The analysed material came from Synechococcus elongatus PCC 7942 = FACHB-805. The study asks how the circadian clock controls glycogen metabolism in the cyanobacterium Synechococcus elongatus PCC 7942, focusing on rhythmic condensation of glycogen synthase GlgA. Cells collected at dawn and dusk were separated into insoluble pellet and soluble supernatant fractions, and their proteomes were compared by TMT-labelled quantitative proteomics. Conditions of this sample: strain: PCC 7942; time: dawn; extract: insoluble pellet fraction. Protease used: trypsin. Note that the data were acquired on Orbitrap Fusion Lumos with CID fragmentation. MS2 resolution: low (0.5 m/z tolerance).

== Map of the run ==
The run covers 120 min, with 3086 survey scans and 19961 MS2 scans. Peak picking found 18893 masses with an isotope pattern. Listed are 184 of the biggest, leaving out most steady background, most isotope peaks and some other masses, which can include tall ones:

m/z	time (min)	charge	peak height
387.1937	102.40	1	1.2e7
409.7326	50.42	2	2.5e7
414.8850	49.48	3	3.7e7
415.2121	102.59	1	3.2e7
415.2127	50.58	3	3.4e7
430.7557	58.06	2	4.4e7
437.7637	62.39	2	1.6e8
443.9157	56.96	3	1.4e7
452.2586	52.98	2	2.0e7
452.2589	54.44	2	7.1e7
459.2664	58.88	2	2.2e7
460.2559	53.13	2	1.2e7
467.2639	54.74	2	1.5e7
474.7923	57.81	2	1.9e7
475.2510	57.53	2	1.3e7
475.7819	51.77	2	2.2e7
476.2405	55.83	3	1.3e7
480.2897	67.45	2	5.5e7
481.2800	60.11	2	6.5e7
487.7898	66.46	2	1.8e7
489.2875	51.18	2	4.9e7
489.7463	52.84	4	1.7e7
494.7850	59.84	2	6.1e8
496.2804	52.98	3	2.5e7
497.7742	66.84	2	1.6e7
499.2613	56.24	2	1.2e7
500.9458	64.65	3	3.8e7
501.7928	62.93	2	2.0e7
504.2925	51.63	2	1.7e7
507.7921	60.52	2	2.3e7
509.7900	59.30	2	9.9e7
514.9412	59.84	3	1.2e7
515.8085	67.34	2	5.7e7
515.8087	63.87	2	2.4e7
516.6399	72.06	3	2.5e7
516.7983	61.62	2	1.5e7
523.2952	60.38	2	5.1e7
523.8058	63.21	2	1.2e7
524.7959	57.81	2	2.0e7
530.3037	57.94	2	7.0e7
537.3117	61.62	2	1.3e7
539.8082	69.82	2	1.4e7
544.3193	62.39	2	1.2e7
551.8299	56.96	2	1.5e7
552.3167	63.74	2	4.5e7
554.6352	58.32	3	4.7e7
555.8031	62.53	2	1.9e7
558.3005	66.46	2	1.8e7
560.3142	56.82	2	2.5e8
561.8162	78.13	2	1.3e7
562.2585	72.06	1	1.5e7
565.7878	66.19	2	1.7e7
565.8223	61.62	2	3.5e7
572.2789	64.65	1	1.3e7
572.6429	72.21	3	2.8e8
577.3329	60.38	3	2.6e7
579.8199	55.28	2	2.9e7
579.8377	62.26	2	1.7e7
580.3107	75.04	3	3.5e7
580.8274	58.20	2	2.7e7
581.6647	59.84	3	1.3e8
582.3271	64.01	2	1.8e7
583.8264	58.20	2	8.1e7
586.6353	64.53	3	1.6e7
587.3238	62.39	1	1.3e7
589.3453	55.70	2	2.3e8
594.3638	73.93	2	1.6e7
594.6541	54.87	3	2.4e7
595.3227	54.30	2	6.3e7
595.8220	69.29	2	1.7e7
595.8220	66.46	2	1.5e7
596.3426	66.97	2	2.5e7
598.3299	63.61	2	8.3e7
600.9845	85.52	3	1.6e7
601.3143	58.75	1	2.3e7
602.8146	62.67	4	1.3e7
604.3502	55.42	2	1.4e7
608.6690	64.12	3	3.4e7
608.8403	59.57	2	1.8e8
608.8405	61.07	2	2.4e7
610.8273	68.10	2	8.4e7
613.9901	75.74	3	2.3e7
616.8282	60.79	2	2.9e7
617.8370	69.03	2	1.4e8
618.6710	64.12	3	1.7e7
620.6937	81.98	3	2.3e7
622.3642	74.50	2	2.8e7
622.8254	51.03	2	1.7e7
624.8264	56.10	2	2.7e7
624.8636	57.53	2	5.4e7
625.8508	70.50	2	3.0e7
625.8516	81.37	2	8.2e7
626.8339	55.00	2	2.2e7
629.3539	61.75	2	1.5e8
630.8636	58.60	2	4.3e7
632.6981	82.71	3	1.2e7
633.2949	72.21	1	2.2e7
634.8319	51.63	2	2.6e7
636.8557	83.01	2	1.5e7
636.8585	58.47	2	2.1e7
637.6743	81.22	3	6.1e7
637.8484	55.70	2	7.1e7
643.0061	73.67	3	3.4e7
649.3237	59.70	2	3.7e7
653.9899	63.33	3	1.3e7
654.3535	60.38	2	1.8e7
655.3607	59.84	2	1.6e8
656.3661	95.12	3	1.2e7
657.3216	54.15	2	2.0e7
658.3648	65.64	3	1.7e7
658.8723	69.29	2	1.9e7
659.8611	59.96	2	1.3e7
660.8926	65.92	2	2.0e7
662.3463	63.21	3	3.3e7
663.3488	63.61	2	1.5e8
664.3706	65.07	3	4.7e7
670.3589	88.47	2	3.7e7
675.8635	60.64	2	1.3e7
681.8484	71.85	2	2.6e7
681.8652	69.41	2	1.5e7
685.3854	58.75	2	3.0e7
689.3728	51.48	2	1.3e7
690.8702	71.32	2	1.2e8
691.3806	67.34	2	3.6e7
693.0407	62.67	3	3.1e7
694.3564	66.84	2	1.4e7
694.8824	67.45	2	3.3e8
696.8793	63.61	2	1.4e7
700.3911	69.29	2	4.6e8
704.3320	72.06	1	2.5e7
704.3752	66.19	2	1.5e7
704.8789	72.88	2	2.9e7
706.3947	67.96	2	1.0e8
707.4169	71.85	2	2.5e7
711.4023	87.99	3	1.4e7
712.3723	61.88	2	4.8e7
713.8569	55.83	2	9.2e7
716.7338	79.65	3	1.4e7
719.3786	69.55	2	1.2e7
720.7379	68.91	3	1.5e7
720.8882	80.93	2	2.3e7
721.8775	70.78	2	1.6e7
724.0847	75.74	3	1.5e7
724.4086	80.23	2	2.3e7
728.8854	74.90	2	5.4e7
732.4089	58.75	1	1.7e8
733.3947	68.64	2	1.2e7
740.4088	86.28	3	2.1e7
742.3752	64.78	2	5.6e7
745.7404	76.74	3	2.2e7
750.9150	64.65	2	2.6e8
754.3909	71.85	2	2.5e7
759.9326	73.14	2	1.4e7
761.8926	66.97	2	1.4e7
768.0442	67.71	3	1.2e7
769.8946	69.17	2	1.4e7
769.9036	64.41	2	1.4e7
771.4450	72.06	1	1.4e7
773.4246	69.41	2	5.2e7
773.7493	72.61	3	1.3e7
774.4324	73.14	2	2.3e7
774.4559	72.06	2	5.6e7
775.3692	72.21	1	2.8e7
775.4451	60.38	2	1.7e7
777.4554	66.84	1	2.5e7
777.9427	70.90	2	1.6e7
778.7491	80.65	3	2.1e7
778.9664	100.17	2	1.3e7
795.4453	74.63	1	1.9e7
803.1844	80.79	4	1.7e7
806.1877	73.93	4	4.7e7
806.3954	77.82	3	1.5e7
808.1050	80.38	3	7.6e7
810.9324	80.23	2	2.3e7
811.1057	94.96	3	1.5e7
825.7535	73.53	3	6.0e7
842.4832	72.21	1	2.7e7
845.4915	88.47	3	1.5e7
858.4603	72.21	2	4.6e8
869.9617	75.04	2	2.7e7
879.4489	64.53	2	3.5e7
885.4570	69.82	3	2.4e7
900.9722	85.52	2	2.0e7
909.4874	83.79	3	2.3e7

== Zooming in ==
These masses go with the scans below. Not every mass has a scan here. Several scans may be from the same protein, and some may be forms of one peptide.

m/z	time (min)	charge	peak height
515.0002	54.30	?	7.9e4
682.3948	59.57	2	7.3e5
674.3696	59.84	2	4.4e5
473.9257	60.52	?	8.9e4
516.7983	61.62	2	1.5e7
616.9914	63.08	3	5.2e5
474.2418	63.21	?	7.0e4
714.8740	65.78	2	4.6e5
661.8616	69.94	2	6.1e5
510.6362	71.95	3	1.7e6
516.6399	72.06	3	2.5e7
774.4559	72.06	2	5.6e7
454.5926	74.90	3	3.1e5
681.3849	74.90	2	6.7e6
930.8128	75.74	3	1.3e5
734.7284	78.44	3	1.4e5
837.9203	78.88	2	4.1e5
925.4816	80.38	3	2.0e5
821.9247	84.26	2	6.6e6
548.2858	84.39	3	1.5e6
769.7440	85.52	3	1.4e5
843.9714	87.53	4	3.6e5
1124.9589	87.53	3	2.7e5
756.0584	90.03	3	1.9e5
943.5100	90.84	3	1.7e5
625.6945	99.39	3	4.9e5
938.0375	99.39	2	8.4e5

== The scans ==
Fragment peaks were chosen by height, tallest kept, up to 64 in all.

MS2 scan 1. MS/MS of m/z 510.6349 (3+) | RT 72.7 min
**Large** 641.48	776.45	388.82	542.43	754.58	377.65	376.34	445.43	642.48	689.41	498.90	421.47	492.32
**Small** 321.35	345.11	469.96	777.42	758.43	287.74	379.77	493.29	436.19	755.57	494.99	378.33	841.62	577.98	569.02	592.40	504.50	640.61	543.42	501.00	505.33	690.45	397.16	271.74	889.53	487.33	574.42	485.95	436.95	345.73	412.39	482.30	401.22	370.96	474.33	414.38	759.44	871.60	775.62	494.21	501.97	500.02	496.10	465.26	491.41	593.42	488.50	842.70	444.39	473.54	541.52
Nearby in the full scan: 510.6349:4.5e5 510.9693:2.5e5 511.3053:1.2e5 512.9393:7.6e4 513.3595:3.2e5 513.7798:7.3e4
Candidate peptides:
* (tmt)-IAQVLSD(-h2o)SEK(tmt) | moderate
* (tmt)-IAQVLSDS(-h2o)EK(tmt) | very low
Peak annotations for the leading candidate:
376.34 → y1
377.65 → b5++
379.77 → y5-H2O++
388.82 → y5++
414.38 → b2
421.47 → b6++
445.43 → y6++
469.96 → b7++
487.33 → y2-H2O
494.99 → y7++
504.50 → b8-H2O++
542.43 → b3
543.42 → b3 isotope
569.02 → b9-H2O++
574.42 → y3-H2O
577.98 → b9++
592.40 → y3
593.42 → y3 isotope
641.48 → b4
642.48 → b4 isotope
689.41 → y4
690.45 → y4 isotope
754.58 → b5
755.57 → b5 isotope
758.43 → y5-H2O
776.45 → y5
777.42 → y5 isotope
841.62 → b6
842.70 → b6 isotope
889.53 → y6

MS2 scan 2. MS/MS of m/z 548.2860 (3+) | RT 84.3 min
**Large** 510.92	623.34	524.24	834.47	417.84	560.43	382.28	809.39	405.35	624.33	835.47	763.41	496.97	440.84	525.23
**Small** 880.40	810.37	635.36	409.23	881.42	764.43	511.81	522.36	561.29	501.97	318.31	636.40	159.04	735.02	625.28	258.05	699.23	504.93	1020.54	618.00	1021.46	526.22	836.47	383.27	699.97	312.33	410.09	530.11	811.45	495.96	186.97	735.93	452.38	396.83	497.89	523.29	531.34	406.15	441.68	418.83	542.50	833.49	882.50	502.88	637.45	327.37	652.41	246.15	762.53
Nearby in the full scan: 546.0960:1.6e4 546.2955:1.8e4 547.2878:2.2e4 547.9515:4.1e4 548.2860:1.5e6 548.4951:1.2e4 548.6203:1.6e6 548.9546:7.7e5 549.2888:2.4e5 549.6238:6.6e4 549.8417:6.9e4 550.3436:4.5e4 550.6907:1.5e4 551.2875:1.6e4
Candidate peptides:
* (tmt)-EYLQAWVDYAR | very high
Peak annotations:
159.04 → imm W
246.15 → y2
312.33 → y5++
382.28 → b4++
405.35 → y6++
409.23 → y3
410.09 → y3 isotope
417.84 → b5++
440.84 → y7++
504.93 → y8++
510.92 → b6++
522.36 → b2
523.29 → b2 isotope
524.24 → y4
525.23 → y4 isotope
560.43 → b7++
618.00 → b8++
623.34 → y5
624.33 → y5 isotope
635.36 → b3
636.40 → b3 isotope
735.02 → b10++
763.41 → b4
764.43 → b4 isotope
809.39 → y6
810.37 → y6 isotope
834.47 → b5
835.47 → b5 isotope
880.40 → y7
881.42 → y7 isotope
1020.54 → b6

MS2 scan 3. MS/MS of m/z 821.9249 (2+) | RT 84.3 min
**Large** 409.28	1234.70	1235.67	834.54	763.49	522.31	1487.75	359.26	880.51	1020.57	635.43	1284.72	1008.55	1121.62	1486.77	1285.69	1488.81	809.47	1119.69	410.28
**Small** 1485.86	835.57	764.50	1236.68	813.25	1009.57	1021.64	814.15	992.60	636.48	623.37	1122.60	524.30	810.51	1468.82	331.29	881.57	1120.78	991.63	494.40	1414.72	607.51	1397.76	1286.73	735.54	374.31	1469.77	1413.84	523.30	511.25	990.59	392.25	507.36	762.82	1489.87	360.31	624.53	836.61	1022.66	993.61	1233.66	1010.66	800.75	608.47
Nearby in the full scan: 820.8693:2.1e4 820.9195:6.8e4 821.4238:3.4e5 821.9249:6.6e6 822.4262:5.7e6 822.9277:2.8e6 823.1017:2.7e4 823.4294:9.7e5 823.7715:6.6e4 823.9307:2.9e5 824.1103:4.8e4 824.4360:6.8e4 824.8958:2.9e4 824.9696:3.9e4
The same neutral mass as scan 2, at another charge and at about the same time. The peaks in common include scan 2's b4, b5, b6, y3, y4, y5, y6 and y7.
Candidate peptides:
* (tmt)-EYLQAWVDYAR | very high
Peak annotations:
331.29 → a1
359.26 → b1
360.31 → b1 isotope
392.25 → y3-NH3
409.28 → y3
410.28 → y3 isotope
494.40 → a2
507.36 → y4-NH3
522.31 → b2
523.30 → b2 isotope
524.30 → y4
607.51 → a3
623.37 → y5
624.53 → y5 isotope
635.43 → b3
636.48 → b3 isotope
735.54 → a4
763.49 → b4
764.50 → b4 isotope
809.47 → y6
810.51 → y6 isotope
813.25 → precursor-H2O++
834.54 → b5
835.57 → b5 isotope
880.51 → y7
881.57 → y7 isotope
990.59 → y8-H2O
992.60 → a6
1008.55 → y8
1009.57 → y8 isotope
1020.57 → b6
1021.64 → b6 isotope
1119.69 → b7
1120.78 → b7 isotope
1121.62 → y9
1122.60 → y9 isotope
1234.70 → b8
1235.67 → b8 isotope
1284.72 → y10
1285.69 → y10 isotope
1397.76 → b9
1468.82 → b10
1469.77 → b10 isotope

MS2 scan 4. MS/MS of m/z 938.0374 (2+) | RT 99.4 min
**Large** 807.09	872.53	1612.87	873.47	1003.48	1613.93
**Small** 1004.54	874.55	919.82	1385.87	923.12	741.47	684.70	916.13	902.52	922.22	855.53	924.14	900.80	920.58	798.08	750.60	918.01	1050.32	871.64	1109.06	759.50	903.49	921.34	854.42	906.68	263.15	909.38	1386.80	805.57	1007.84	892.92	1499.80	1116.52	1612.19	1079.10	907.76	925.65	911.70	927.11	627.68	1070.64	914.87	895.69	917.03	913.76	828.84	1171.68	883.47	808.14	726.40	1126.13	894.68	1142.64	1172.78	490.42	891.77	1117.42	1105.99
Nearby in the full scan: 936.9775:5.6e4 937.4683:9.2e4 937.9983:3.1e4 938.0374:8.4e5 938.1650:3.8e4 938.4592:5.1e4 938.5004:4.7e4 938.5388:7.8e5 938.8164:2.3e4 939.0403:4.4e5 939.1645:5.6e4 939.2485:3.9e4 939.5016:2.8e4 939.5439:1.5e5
Candidate peptides:
* (tmt)-IDLSTLPTTTINLPF | very high
Peak annotations:
263.15 → y2
490.42 → y4
741.47 → b5-H2O
759.50 → b5
805.57 → y7
854.42 → b6-H2O
872.53 → b6
1003.48 → y9
1004.54 → y9 isotope
1070.64 → b8
1116.52 → y10
1117.42 → y10 isotope
1171.68 → b9
1385.87 → b11
1386.80 → b11 isotope
1499.80 → b12
1612.87 → b13
1613.93 → b13 isotope

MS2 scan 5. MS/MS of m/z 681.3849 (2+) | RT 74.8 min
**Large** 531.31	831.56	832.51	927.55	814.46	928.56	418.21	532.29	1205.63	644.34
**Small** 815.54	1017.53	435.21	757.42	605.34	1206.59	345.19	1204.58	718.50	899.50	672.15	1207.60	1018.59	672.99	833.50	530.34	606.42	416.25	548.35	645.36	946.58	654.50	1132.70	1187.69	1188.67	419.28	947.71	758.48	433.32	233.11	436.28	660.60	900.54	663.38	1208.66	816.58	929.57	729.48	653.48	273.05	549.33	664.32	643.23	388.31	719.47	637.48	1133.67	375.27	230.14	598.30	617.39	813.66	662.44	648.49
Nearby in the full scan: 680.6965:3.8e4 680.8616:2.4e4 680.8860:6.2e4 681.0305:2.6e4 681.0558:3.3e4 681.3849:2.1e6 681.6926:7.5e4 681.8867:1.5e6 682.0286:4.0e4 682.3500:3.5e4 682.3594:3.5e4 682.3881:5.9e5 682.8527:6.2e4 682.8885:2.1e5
Candidate peptides:
* (tmt)-DADLIGIPYR | very high
Peak annotations:
345.19 → b1
388.31 → a2
416.25 → b2
418.21 → y3-NH3
419.28 → y3-NH3 isotope
435.21 → y3
436.28 → y3 isotope
530.34 → y4-H2O
531.31 → b3
532.29 → b3 isotope
548.35 → y4
605.34 → y5
606.42 → y5 isotope
644.34 → b4
645.36 → b4 isotope
672.15 → precursor-H2O++
718.50 → y6
719.47 → y6 isotope
729.48 → a5
757.42 → b5
758.48 → b5 isotope
814.46 → b6
815.54 → b6 isotope
831.56 → y7
832.51 → y7 isotope
899.50 → a7
927.55 → b7
946.58 → y8
947.71 → y8 isotope
1017.53 → y9
1018.59 → y9 isotope
1187.69 → b9
1188.67 → b9 isotope

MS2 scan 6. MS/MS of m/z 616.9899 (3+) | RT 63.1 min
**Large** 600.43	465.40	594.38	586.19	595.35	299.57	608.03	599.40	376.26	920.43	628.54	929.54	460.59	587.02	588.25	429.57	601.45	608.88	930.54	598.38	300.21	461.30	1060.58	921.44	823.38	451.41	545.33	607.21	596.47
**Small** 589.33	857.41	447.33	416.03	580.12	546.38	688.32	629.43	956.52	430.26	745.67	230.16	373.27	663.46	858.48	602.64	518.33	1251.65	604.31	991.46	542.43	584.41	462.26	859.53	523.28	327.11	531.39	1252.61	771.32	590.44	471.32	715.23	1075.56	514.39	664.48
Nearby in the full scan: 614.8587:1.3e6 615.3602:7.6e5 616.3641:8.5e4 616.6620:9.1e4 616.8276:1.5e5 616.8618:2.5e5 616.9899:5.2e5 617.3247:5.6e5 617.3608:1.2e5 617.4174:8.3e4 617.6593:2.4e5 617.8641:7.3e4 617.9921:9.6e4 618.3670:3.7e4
Candidate peptides:
* (tmt)-RPDFIAPGGN(deam)AYGQR | very high
Peak annotations:
299.57 → b3++
373.27 → b4++
460.59 → y9++
465.40 → b6++
523.28 → y4
542.43 → b8++
594.38 → y5
598.38 → b3
628.54 → b10++
745.67 → b12++
823.38 → y8
920.43 → y9
921.44 → y9 isotope
929.54 → b6
930.54 → b6 isotope
991.46 → y10
1251.65 → y12
1252.61 → y12 isotope

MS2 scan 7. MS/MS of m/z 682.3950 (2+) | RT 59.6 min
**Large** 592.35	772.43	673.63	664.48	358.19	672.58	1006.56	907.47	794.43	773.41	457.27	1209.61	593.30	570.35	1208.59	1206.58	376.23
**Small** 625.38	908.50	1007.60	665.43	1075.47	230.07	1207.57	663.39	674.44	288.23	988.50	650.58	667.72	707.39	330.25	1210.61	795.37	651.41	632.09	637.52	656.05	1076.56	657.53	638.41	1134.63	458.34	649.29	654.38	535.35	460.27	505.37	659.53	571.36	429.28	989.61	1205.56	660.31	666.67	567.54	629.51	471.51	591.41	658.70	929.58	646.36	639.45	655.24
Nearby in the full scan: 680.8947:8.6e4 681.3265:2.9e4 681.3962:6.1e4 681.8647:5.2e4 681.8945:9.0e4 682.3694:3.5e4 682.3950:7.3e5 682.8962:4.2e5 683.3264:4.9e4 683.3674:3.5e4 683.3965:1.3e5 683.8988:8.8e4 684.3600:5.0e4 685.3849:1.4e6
Candidate peptides:
* (tmt)-QVLSDSEK(tmt) | very high
Peak annotations:
330.25 → a1
358.19 → b1
376.23 → y1
429.28 → a2
457.27 → b2
458.34 → b2 isotope
505.37 → y2
570.35 → b3
571.36 → b3 isotope
592.35 → y3
593.30 → y3 isotope
657.53 → b4
673.63 → precursor-H2O++
707.39 → y4
772.43 → b5
773.41 → b5 isotope
794.43 → y5
795.37 → y5 isotope
907.47 → y6
908.50 → y6 isotope
988.50 → b7
1006.56 → y7
1007.60 → y7 isotope

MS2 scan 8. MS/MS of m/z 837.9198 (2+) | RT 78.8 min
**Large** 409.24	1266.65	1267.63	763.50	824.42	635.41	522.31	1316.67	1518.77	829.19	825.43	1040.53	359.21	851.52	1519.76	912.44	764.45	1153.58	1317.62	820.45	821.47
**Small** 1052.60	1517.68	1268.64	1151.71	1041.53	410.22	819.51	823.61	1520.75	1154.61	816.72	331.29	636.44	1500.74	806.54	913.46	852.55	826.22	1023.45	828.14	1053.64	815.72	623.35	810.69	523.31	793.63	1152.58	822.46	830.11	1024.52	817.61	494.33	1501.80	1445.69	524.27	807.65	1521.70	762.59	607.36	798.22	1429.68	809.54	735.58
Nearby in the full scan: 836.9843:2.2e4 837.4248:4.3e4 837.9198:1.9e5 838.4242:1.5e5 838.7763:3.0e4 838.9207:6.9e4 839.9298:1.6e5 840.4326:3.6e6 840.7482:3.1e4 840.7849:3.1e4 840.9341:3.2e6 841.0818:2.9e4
Compared with scan 2, this peptide measures about 31.99 Da heavier. Shared peaks include that scan's b2, b3, b4, y3, y4 and y5. Moved by the same mass: scan 2's b6 to 1052.60, y7 to 912.44.
Candidate peptides:
* (tmt)-EYLQAW(diox)VDYAR | high
Peak annotations:
331.29 → a1
359.21 → b1
409.24 → y3
410.22 → y3 isotope
494.33 → a2
522.31 → b2
523.31 → b2 isotope
524.27 → y4
607.36 → a3
623.35 → y5
635.41 → b3
636.44 → b3 isotope
735.58 → a4
763.50 → b4
764.45 → b4 isotope
806.54 → a5
824.42 → y6-NH3
825.43 → y6-NH3 isotope
829.19 → precursor-H2O++
912.44 → y7
913.46 → y7 isotope
1023.45 → y8-NH3
1040.53 → y8
1041.53 → y8 isotope
1052.60 → b6
1053.64 → b6 isotope
1151.71 → b7
1152.58 → b7 isotope
1153.58 → y9
1154.61 → y9 isotope
1266.65 → b8
1267.63 → b8 isotope
1316.67 → y10
1317.62 → y10 isotope
1429.68 → b9
1500.74 → b10
1501.80 → b10 isotope

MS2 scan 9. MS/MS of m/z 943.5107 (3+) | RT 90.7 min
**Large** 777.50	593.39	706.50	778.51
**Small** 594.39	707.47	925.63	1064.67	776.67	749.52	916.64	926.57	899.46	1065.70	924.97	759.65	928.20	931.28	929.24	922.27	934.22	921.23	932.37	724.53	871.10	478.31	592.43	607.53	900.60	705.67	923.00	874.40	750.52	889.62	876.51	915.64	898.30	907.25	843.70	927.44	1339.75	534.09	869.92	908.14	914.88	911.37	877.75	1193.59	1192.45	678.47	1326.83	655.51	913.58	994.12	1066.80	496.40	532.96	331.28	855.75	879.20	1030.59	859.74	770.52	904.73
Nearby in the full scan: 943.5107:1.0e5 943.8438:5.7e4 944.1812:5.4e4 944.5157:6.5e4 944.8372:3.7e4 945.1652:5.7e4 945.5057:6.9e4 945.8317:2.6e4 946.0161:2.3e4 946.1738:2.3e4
Candidate peptides:
* (tmt)-QALIDNSLELYFQPQVDLVTHR | high
Peak annotations:
655.51 → b4
770.52 → b5
1064.67 → y9
1065.70 → y9 isotope
1326.83 → b10
1339.75 → y11

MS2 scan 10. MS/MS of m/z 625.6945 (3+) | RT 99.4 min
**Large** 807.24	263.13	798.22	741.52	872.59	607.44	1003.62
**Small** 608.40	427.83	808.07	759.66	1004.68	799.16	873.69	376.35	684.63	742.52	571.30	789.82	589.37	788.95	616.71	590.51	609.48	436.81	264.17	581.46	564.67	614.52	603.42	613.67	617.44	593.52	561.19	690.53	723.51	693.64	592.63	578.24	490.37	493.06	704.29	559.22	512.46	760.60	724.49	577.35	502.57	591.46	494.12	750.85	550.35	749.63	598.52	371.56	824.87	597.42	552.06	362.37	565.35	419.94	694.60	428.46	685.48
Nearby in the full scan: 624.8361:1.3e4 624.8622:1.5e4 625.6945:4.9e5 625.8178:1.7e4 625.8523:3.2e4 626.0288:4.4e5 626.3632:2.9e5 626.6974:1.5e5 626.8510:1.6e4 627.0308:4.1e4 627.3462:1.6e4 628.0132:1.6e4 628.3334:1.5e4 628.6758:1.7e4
The same neutral mass as scan 4, at another charge and at about the same time. Recurring here: that scan's b5, b6, y2, y4 and y9.
Candidate peptides:
* (tmt)-IDLSTLPTTTINLPF | very high
Peak annotations:
263.13 → y2
376.35 → y3
490.37 → y4
571.30 → b3
603.42 → y5
684.63 → b11-H2O++
741.52 → b12-H2O++ or b5-H2O
759.66 → b5
760.60 → b5 isotope
798.22 → b13-H2O++
807.24 → b13++
872.59 → b6
873.69 → b6 isotope
1003.62 → y9
1004.68 → y9 isotope

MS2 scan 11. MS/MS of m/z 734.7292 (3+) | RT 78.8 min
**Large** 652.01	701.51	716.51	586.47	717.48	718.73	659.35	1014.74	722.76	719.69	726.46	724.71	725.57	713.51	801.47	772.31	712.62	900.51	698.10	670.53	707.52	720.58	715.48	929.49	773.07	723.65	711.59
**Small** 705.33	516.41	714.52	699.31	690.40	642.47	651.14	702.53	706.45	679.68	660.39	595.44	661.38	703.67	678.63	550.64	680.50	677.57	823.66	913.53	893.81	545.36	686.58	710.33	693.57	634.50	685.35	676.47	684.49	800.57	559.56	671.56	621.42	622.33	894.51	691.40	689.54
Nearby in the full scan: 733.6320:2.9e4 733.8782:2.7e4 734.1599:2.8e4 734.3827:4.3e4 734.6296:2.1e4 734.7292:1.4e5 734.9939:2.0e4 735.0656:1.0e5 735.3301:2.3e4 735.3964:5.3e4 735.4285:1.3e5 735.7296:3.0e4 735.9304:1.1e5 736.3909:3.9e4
Candidate peptides:
* (tmt)-AVGAM(ox)QDISAIVAANEQLR | high
Peak annotations:
545.36 → y4
586.47 → y11++
595.44 → b10++
652.01 → b11++
659.35 → y5
660.39 → y5 isotope
701.51 → b12++
801.47 → y7
900.51 → y8
1014.74 → b18++

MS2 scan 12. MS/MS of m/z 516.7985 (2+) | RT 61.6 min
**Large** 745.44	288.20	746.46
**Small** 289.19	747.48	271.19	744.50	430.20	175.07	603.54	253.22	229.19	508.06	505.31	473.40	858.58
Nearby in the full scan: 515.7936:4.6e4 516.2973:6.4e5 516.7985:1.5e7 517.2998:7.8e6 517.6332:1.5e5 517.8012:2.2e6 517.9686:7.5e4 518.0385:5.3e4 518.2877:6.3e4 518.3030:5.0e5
Candidate peptides:
* (tmt)-AESIDLR | high
Peak annotations:
175.07 → y1
271.19 → y2-NH3
288.20 → y2
430.20 → b2
745.44 → b5
746.46 → b5 isotope
858.58 → b6

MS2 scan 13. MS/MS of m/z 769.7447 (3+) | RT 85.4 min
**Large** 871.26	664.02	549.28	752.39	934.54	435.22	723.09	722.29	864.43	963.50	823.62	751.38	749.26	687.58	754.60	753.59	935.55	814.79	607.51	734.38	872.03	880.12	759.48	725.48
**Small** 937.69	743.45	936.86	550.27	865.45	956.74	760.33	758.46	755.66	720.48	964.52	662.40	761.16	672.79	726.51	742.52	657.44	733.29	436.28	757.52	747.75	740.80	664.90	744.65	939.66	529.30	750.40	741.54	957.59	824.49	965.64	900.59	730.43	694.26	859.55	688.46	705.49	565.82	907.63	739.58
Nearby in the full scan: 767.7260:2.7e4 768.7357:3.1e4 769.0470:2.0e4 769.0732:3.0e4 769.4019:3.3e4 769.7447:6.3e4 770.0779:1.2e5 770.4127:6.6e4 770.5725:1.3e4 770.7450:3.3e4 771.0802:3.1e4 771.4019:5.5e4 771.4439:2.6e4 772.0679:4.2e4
Candidate peptides:
* (tmt)-EVANQYPVTLVN(deam)SLNPYR | high
Peak annotations:
435.22 → y3
436.28 → y3 isotope
529.30 → b3
549.28 → y4
550.27 → y4 isotope
662.40 → y5
664.02 → b10-H2O++
687.58 → y12++
722.29 → b11++
823.62 → b13++
864.43 → y7
865.45 → y7 isotope
871.26 → b14-H2O++
880.12 → b14++
934.54 → b6
935.55 → b6 isotope
963.50 → y8
964.52 → y8 isotope

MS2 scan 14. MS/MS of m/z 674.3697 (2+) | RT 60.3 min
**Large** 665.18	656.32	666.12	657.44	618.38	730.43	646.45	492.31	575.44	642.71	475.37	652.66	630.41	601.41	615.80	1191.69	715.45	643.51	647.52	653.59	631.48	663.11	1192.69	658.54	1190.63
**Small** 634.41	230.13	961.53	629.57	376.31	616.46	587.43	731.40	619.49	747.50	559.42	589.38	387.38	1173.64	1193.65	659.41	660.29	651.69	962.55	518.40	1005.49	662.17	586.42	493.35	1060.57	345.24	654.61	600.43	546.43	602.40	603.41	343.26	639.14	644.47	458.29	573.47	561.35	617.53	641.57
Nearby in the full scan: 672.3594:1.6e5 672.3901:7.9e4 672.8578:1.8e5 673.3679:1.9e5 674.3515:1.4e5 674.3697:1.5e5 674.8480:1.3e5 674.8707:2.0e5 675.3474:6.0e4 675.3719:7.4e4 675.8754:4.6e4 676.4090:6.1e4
Candidate peptides:
* (tmt)-TETPTSDLVR | high
Peak annotations:
387.38 → y3
561.35 → b3
589.38 → y5
630.41 → a4
665.18 → precursor-H2O++
961.53 → b7
962.55 → b7 isotope
1173.64 → b9

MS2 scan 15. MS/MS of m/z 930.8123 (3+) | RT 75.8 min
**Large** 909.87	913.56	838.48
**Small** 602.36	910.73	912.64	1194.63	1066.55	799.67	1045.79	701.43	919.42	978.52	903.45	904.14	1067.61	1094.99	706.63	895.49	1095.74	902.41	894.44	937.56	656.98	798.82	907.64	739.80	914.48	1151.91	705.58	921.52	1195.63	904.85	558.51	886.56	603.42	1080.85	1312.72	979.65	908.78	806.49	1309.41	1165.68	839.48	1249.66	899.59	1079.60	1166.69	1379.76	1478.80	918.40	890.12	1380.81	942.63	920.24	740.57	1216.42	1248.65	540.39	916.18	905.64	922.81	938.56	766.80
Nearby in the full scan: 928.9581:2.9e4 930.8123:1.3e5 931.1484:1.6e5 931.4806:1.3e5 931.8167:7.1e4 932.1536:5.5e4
Candidate peptides:
* (tmt)-TQVFTTATDGQVM(ox)VEVHVLQGER | very high
Peak annotations:
558.51 → b3
602.36 → y5
603.42 → y5 isotope
701.43 → y6
705.58 → b4
706.63 → y12++
806.49 → b5
838.48 → y7
839.48 → y7 isotope
937.56 → y8
938.56 → y8 isotope
942.63 → y17++
978.52 → b7
979.65 → b7 isotope
1045.79 → b17++
1066.55 → y9
1067.61 → y9 isotope
1079.60 → b8
1094.99 → b18++
1165.68 → y10
1194.63 → b9
1195.63 → b9 isotope
1312.72 → y11
1379.76 → b11
1380.81 → b11 isotope
1478.80 → b12

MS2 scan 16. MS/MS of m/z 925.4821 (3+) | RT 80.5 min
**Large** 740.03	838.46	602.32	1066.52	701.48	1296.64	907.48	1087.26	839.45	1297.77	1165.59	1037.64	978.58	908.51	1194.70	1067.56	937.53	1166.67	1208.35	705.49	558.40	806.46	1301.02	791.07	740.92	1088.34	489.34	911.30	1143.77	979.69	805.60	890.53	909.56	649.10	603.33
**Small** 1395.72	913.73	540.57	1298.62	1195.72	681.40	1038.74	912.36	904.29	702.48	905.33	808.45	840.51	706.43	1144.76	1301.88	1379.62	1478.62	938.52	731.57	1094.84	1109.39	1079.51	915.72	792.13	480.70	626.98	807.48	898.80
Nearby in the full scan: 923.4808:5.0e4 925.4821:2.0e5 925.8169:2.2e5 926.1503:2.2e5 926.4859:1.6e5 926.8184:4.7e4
Compared with scan 15, the neutral mass is about 15.99 Da lighter. Recurring here: scan 15's b9, b11, y5, y6, y7, y8, y9 and y10. Shifted by that mass, divided by the ion's charge: scan 15's b17++ to 1037.64, b18++ to 1087.26, y11 to 1296.64.
Candidate peptides:
* (tmt)-TQVFTTATDGQVMVEVHVLQGER | very high
Peak annotations:
489.34 → y4
558.40 → b3
602.32 → y5
603.33 → y5 isotope
649.10 → y11++
681.40 → b11-H2O++
701.48 → y6
702.48 → y6 isotope
705.49 → b4
706.43 → b4 isotope
740.03 → b12++ or y20+++
791.07 → y14++
805.60 → b13++
806.46 → b5
807.48 → b5 isotope
838.46 → y7
839.45 → y7 isotope
907.48 → b6
908.51 → b6 isotope
937.53 → y8
938.52 → y8 isotope
978.58 → b7
979.69 → b7 isotope
1037.64 → b17++
1066.52 → y9
1067.56 → y9 isotope
1079.51 → b8
1087.26 → b18++
1109.39 → y20++
1143.77 → b19++
1165.59 → y10
1166.67 → y10 isotope
1194.70 → b9
1195.72 → b9 isotope
1296.64 → y11
1297.77 → y11 isotope
1301.02 → b22++
1379.62 → b11
1395.72 → y12

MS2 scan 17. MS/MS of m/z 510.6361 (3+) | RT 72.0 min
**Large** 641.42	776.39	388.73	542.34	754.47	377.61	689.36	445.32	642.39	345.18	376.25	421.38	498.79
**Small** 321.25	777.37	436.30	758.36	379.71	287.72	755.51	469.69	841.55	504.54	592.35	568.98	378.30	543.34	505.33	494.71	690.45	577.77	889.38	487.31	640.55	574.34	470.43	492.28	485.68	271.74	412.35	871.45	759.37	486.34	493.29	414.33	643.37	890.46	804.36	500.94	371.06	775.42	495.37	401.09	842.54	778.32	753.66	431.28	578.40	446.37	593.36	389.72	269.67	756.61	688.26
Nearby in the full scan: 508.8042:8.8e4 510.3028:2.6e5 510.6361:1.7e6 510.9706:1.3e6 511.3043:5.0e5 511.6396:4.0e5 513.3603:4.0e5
Candidate peptides:
* (tmt)-IAQVLSD(-h2o)SEK(tmt) | moderate
* (tmt)-IAQVLSDS(-h2o)EK(tmt) | very low
* (tmt)-IAQVLSDSE(-h2o)K(tmt) | very low
Peak annotations for the leading candidate:
321.25 → b4++
345.18 → y4++
376.25 → y1
377.61 → b5++
379.71 → y5-H2O++
388.73 → y5++
414.33 → b2
421.38 → b6++
436.30 → y6-H2O++
445.32 → y6++
469.69 → b7++
487.31 → y2-H2O
542.34 → b3
543.34 → b3 isotope
568.98 → b9-H2O++
574.34 → y3-H2O
577.77 → b9++
592.35 → y3
593.36 → y3 isotope
641.42 → b4
642.39 → b4 isotope
689.36 → y4
690.45 → y4 isotope
754.47 → b5
755.51 → b5 isotope
758.36 → y5-H2O
776.39 → y5
777.37 → y5 isotope
841.55 → b6
842.54 → b6 isotope
871.45 → y6-H2O
889.38 → y6
890.46 → y6 isotope

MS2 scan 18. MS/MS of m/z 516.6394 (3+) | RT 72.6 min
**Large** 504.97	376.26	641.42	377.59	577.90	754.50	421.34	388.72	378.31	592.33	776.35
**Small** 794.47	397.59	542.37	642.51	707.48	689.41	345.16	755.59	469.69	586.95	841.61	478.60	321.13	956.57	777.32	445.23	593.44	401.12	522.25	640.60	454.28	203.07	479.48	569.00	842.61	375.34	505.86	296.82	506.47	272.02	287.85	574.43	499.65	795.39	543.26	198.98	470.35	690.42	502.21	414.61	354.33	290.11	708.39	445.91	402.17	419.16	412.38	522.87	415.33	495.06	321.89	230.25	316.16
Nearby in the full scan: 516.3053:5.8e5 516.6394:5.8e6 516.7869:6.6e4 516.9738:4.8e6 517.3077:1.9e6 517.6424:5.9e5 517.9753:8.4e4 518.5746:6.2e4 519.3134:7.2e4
Compared with scan 7, the neutral mass is about 184.12 Da heavier. Recurring here: that scan's y1, y3, y4 and y5. Shifted by that mass: scan 7's b1 to 542.37 (b3 here), b2 to 641.42 (b4 here), b3 to 754.50 (b5 here), b4 to 841.61 (b6 here), b5 to 956.57 (b7 here).
Candidate peptides:
* (tmt)-IAQVLSDSEK(tmt) | very high
Peak annotations:
376.26 → y1
377.59 → b5++
388.72 → y5-H2O++
397.59 → y5++
421.34 → b6++
445.23 → y6-H2O++
454.28 → y6++
469.69 → b7-H2O++
478.60 → b7++
542.37 → b3
543.26 → b3 isotope
574.43 → y3-H2O
577.90 → b9-H2O++
586.95 → b9++
592.33 → y3
593.44 → y3 isotope
641.42 → b4
642.51 → b4 isotope
689.41 → y4-H2O
707.48 → y4
708.39 → y4 isotope
754.50 → b5
755.59 → b5 isotope
794.47 → y5
795.39 → y5 isotope
841.61 → b6
842.61 → b6 isotope
956.57 → b7

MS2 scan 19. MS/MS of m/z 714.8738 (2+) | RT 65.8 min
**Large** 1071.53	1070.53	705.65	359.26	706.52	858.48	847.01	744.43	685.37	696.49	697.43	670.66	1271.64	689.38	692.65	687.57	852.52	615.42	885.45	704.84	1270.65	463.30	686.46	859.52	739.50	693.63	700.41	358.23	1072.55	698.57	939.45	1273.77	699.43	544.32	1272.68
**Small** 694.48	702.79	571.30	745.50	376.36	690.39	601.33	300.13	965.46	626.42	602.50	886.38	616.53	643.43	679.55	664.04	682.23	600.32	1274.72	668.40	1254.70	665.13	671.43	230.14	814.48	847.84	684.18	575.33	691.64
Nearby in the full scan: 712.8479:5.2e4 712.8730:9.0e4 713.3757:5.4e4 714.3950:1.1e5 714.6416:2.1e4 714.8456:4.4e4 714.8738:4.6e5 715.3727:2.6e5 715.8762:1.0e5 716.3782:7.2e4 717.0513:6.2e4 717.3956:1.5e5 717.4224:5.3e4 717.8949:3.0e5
Candidate peptides:
* (tmt)-QWAENPDALR | very high
Peak annotations:
358.23 → b1
359.26 → y3
544.32 → b2
571.30 → y5
615.42 → b3
616.53 → b3 isotope
685.37 → y6
705.65 → precursor-H2O++
744.43 → b4
745.50 → b4 isotope
814.48 → y7
858.48 → b5
859.52 → b5 isotope
885.45 → y8
886.38 → y8 isotope
1070.53 → b7
1071.53 → y9
1072.55 → y9 isotope
1254.70 → b9

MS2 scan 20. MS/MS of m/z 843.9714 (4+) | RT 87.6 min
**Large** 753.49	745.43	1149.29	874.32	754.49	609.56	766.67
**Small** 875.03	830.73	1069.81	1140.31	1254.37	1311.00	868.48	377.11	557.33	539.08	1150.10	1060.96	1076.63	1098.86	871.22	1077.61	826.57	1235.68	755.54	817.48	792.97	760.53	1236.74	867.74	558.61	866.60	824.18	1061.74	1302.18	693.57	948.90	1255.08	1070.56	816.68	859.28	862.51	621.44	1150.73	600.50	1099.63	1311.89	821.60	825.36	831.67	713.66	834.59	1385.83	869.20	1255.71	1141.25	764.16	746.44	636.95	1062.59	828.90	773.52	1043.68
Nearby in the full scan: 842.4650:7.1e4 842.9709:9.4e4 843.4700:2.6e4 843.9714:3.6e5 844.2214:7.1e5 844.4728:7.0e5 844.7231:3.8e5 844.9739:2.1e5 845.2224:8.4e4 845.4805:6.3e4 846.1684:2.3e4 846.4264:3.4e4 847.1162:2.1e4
Candidate peptides:
* (tmt)-DYLPVTDTTPIVTLHEGNTPLIPVPTIAR | high
Peak annotations:
377.11 → y7++
539.08 → y10++ or y15+++
557.33 → y5
621.44 → b3
753.49 → y7
754.49 → y7 isotope
817.48 → b5
866.60 → y8
1069.81 → y20++
1076.63 → y10
1140.31 → b19-H2O++
1149.29 → b19++
1235.68 → b9
1236.74 → b9 isotope
1254.37 → b21++
1311.00 → b22++

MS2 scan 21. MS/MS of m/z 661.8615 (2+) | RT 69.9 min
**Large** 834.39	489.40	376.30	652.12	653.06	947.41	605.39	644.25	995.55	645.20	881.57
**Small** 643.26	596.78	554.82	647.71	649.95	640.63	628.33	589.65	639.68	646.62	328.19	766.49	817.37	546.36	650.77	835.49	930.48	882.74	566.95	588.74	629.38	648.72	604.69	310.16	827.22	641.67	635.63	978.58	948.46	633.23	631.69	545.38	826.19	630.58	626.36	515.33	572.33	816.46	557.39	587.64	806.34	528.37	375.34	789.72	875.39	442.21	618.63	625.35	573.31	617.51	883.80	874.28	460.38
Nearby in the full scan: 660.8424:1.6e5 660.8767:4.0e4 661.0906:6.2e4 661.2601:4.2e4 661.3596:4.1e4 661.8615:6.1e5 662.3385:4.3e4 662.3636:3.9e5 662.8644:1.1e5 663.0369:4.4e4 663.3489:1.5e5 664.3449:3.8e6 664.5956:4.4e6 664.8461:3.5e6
Candidate peptides:
* (ac)-ATINDNYLK(tmt) | very high
Peak annotations:
310.16 → b3-H2O
328.19 → b3
376.30 → y1
442.21 → b4
489.40 → y2
554.82 → y7++
557.39 → b5
605.39 → y8++
766.49 → y4
806.34 → a7
816.46 → b7-H2O
817.37 → b7-NH3
834.39 → b7
835.49 → b7 isotope
881.57 → y5
882.74 → y5 isotope
930.48 → b8-NH3
947.41 → b8
948.46 → b8 isotope
978.58 → y6-NH3
995.55 → y6

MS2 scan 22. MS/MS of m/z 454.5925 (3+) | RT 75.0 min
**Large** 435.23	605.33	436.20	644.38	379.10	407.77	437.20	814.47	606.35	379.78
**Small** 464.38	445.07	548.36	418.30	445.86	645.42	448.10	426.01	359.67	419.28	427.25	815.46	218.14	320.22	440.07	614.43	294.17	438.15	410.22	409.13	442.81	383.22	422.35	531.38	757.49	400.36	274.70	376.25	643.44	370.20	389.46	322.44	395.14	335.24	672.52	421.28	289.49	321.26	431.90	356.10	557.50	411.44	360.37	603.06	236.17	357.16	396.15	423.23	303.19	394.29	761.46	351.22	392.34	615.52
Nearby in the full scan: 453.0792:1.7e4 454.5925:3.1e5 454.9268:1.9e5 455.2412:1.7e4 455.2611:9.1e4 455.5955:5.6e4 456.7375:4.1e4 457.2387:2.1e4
Same neutral mass as scan 5, in a different charge state and at about the same time. The peaks in common include scan 5's b4, b5, b6, y3, y4 and y5.
Candidate peptides:
* (tmt)-DADLIGIPYR | very high
Peak annotations:
218.14 → y3++
303.19 → y5++
320.22 → y2-H2O
359.67 → y6++
379.10 → b5++
407.77 → b6++
418.30 → y3-NH3
435.23 → y3
464.38 → b7++
548.36 → y4
605.33 → y5
606.35 → y5 isotope
644.38 → b4
645.42 → b4 isotope
757.49 → b5
814.47 → b6
815.46 → b6 isotope

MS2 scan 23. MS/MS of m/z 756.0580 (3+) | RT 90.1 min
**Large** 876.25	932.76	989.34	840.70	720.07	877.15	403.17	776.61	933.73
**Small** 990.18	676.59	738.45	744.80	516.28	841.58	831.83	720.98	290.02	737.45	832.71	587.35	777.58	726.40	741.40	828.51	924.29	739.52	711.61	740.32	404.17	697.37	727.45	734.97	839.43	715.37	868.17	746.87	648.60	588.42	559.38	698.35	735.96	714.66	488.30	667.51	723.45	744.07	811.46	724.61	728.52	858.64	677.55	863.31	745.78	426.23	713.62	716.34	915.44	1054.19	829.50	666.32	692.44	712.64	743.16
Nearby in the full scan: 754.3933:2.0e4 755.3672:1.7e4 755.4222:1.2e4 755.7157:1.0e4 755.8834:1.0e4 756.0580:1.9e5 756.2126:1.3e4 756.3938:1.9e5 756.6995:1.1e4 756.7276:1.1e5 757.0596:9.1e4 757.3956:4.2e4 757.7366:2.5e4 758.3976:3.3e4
Candidate peptides:
* C(cam)ELLAQLSGTGLAILNADNHR | very high
Peak annotations:
290.02 → b2
403.17 → b3
404.17 → b3 isotope
426.23 → y3
516.28 → b4
587.35 → b5
676.59 → y13++
697.37 → b6-H2O
715.37 → b6
720.07 → y14++
726.40 → y6
776.61 → y15++
811.46 → b7-NH3
828.51 → b7
829.50 → b7 isotope
839.43 → y7
840.70 → y16++
876.25 → y17++
915.44 → b8
932.76 → y18++
989.34 → y19++

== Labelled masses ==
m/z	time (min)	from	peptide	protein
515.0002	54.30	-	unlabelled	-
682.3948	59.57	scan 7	(tmt)-QVLSDSEK(tmt)	syc1273_d
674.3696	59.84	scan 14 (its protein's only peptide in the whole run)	(tmt)-TETPTSDLVR	sigA3 (rests on one peptide)
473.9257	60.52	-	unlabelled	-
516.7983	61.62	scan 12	(tmt)-AESIDLR	dnaK1 (or a close relative)
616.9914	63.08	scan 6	(tmt)-RPDFIAPGGN(deam)AYGQR	syc1273_d
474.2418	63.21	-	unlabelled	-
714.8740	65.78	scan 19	(tmt)-QWAENPDALR	Diguanylate cyclase/phosphodiesterase with PAS/PAC sensor(S) (Q31MH3)
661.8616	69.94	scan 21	(ac)-ATINDNYLK(tmt)	dapL
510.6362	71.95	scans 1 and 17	(tmt)-IAQVLSD(-h2o)SEK(tmt) (site uncertain)	syc1273_d
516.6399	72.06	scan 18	(tmt)-IAQVLSDSEK(tmt)	syc1273_d
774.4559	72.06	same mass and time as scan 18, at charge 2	(tmt)-IAQVLSDSEK(tmt)	syc1273_d
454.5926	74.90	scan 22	(tmt)-DADLIGIPYR	proS
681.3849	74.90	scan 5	(tmt)-DADLIGIPYR	proS
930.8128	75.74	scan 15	(tmt)-TQVFTTATDGQVM(ox)VEVHVLQGER	dnaK1 (or a close relative)
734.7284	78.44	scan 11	(tmt)-AVGAM(ox)QDISAIVAANEQLR	Diguanylate cyclase/phosphodiesterase with PAS/PAC sensor(S) (Q31MH3)
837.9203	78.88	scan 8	(tmt)-EYLQAW(diox)VDYAR	dapL
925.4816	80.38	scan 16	(tmt)-TQVFTTATDGQVMVEVHVLQGER	dnaK1 (or a close relative)
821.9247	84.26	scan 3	(tmt)-EYLQAWVDYAR	dapL
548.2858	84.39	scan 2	(tmt)-EYLQAWVDYAR	dapL
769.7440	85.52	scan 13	(tmt)-EVANQYPVTLVN(deam)SLNPYR	Threonine synthase (Q31JX7)
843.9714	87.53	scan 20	(tmt)-DYLPVTDTTPIVTLHEGNTPLIPVPTIAR	Threonine synthase (Q31JX7)
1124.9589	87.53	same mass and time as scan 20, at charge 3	(tmt)-DYLPVTDTTPIVTLHEGNTPLIPVPTIAR	Threonine synthase (Q31JX7)
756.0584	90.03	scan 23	C(cam)ELLAQLSGTGLAILNADNHR	murF
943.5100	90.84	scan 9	(tmt)-QALIDNSLELYFQPQVDLVTHR	Diguanylate cyclase/phosphodiesterase with PAS/PAC sensor(S) (Q31MH3)
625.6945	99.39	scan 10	(tmt)-IDLSTLPTTTINLPF	dnaK1 (or a close relative)
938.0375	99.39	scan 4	(tmt)-IDLSTLPTTTINLPF	dnaK1 (or a close relative)

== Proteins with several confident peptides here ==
- Scans 1, 6, 7, 17 and 18: 3 peptides of Allophycocyanin alpha-B chain (syc1273_d, P11390). These scans cover residues 39-48 and 62-76 of its 163 residues.
- Scans 2, 3, 8 and 21: 2 peptides of LL-diaminopimelate aminotransferase (dapL, Q31PY6). These scans cover residues 2-10 and 196-206 of its 411 residues.
- Scans 4, 10, 12, 15 and 16: 3 peptides of Chaperone protein dnaK1 (dnaK1, P50020). These scans cover residues 241-247, 265-279 and 422-444 of its 655 residues. Each could also come from a close relative.
- Scans 9, 11 and 19: 3 peptides of Diguanylate cyclase/phosphodiesterase with PAS/PAC sensor(S) (Synpcc7942_1716, Q31MH3). These scans cover residues 142-151, 662-680 and 989-1010 of its 1238 residues.
- Scans 13 and 20: 2 peptides of Threonine synthase (Synpcc7942_2612, Q31JX7). These scans cover residues 27-55 and 159-176 of its 366 residues.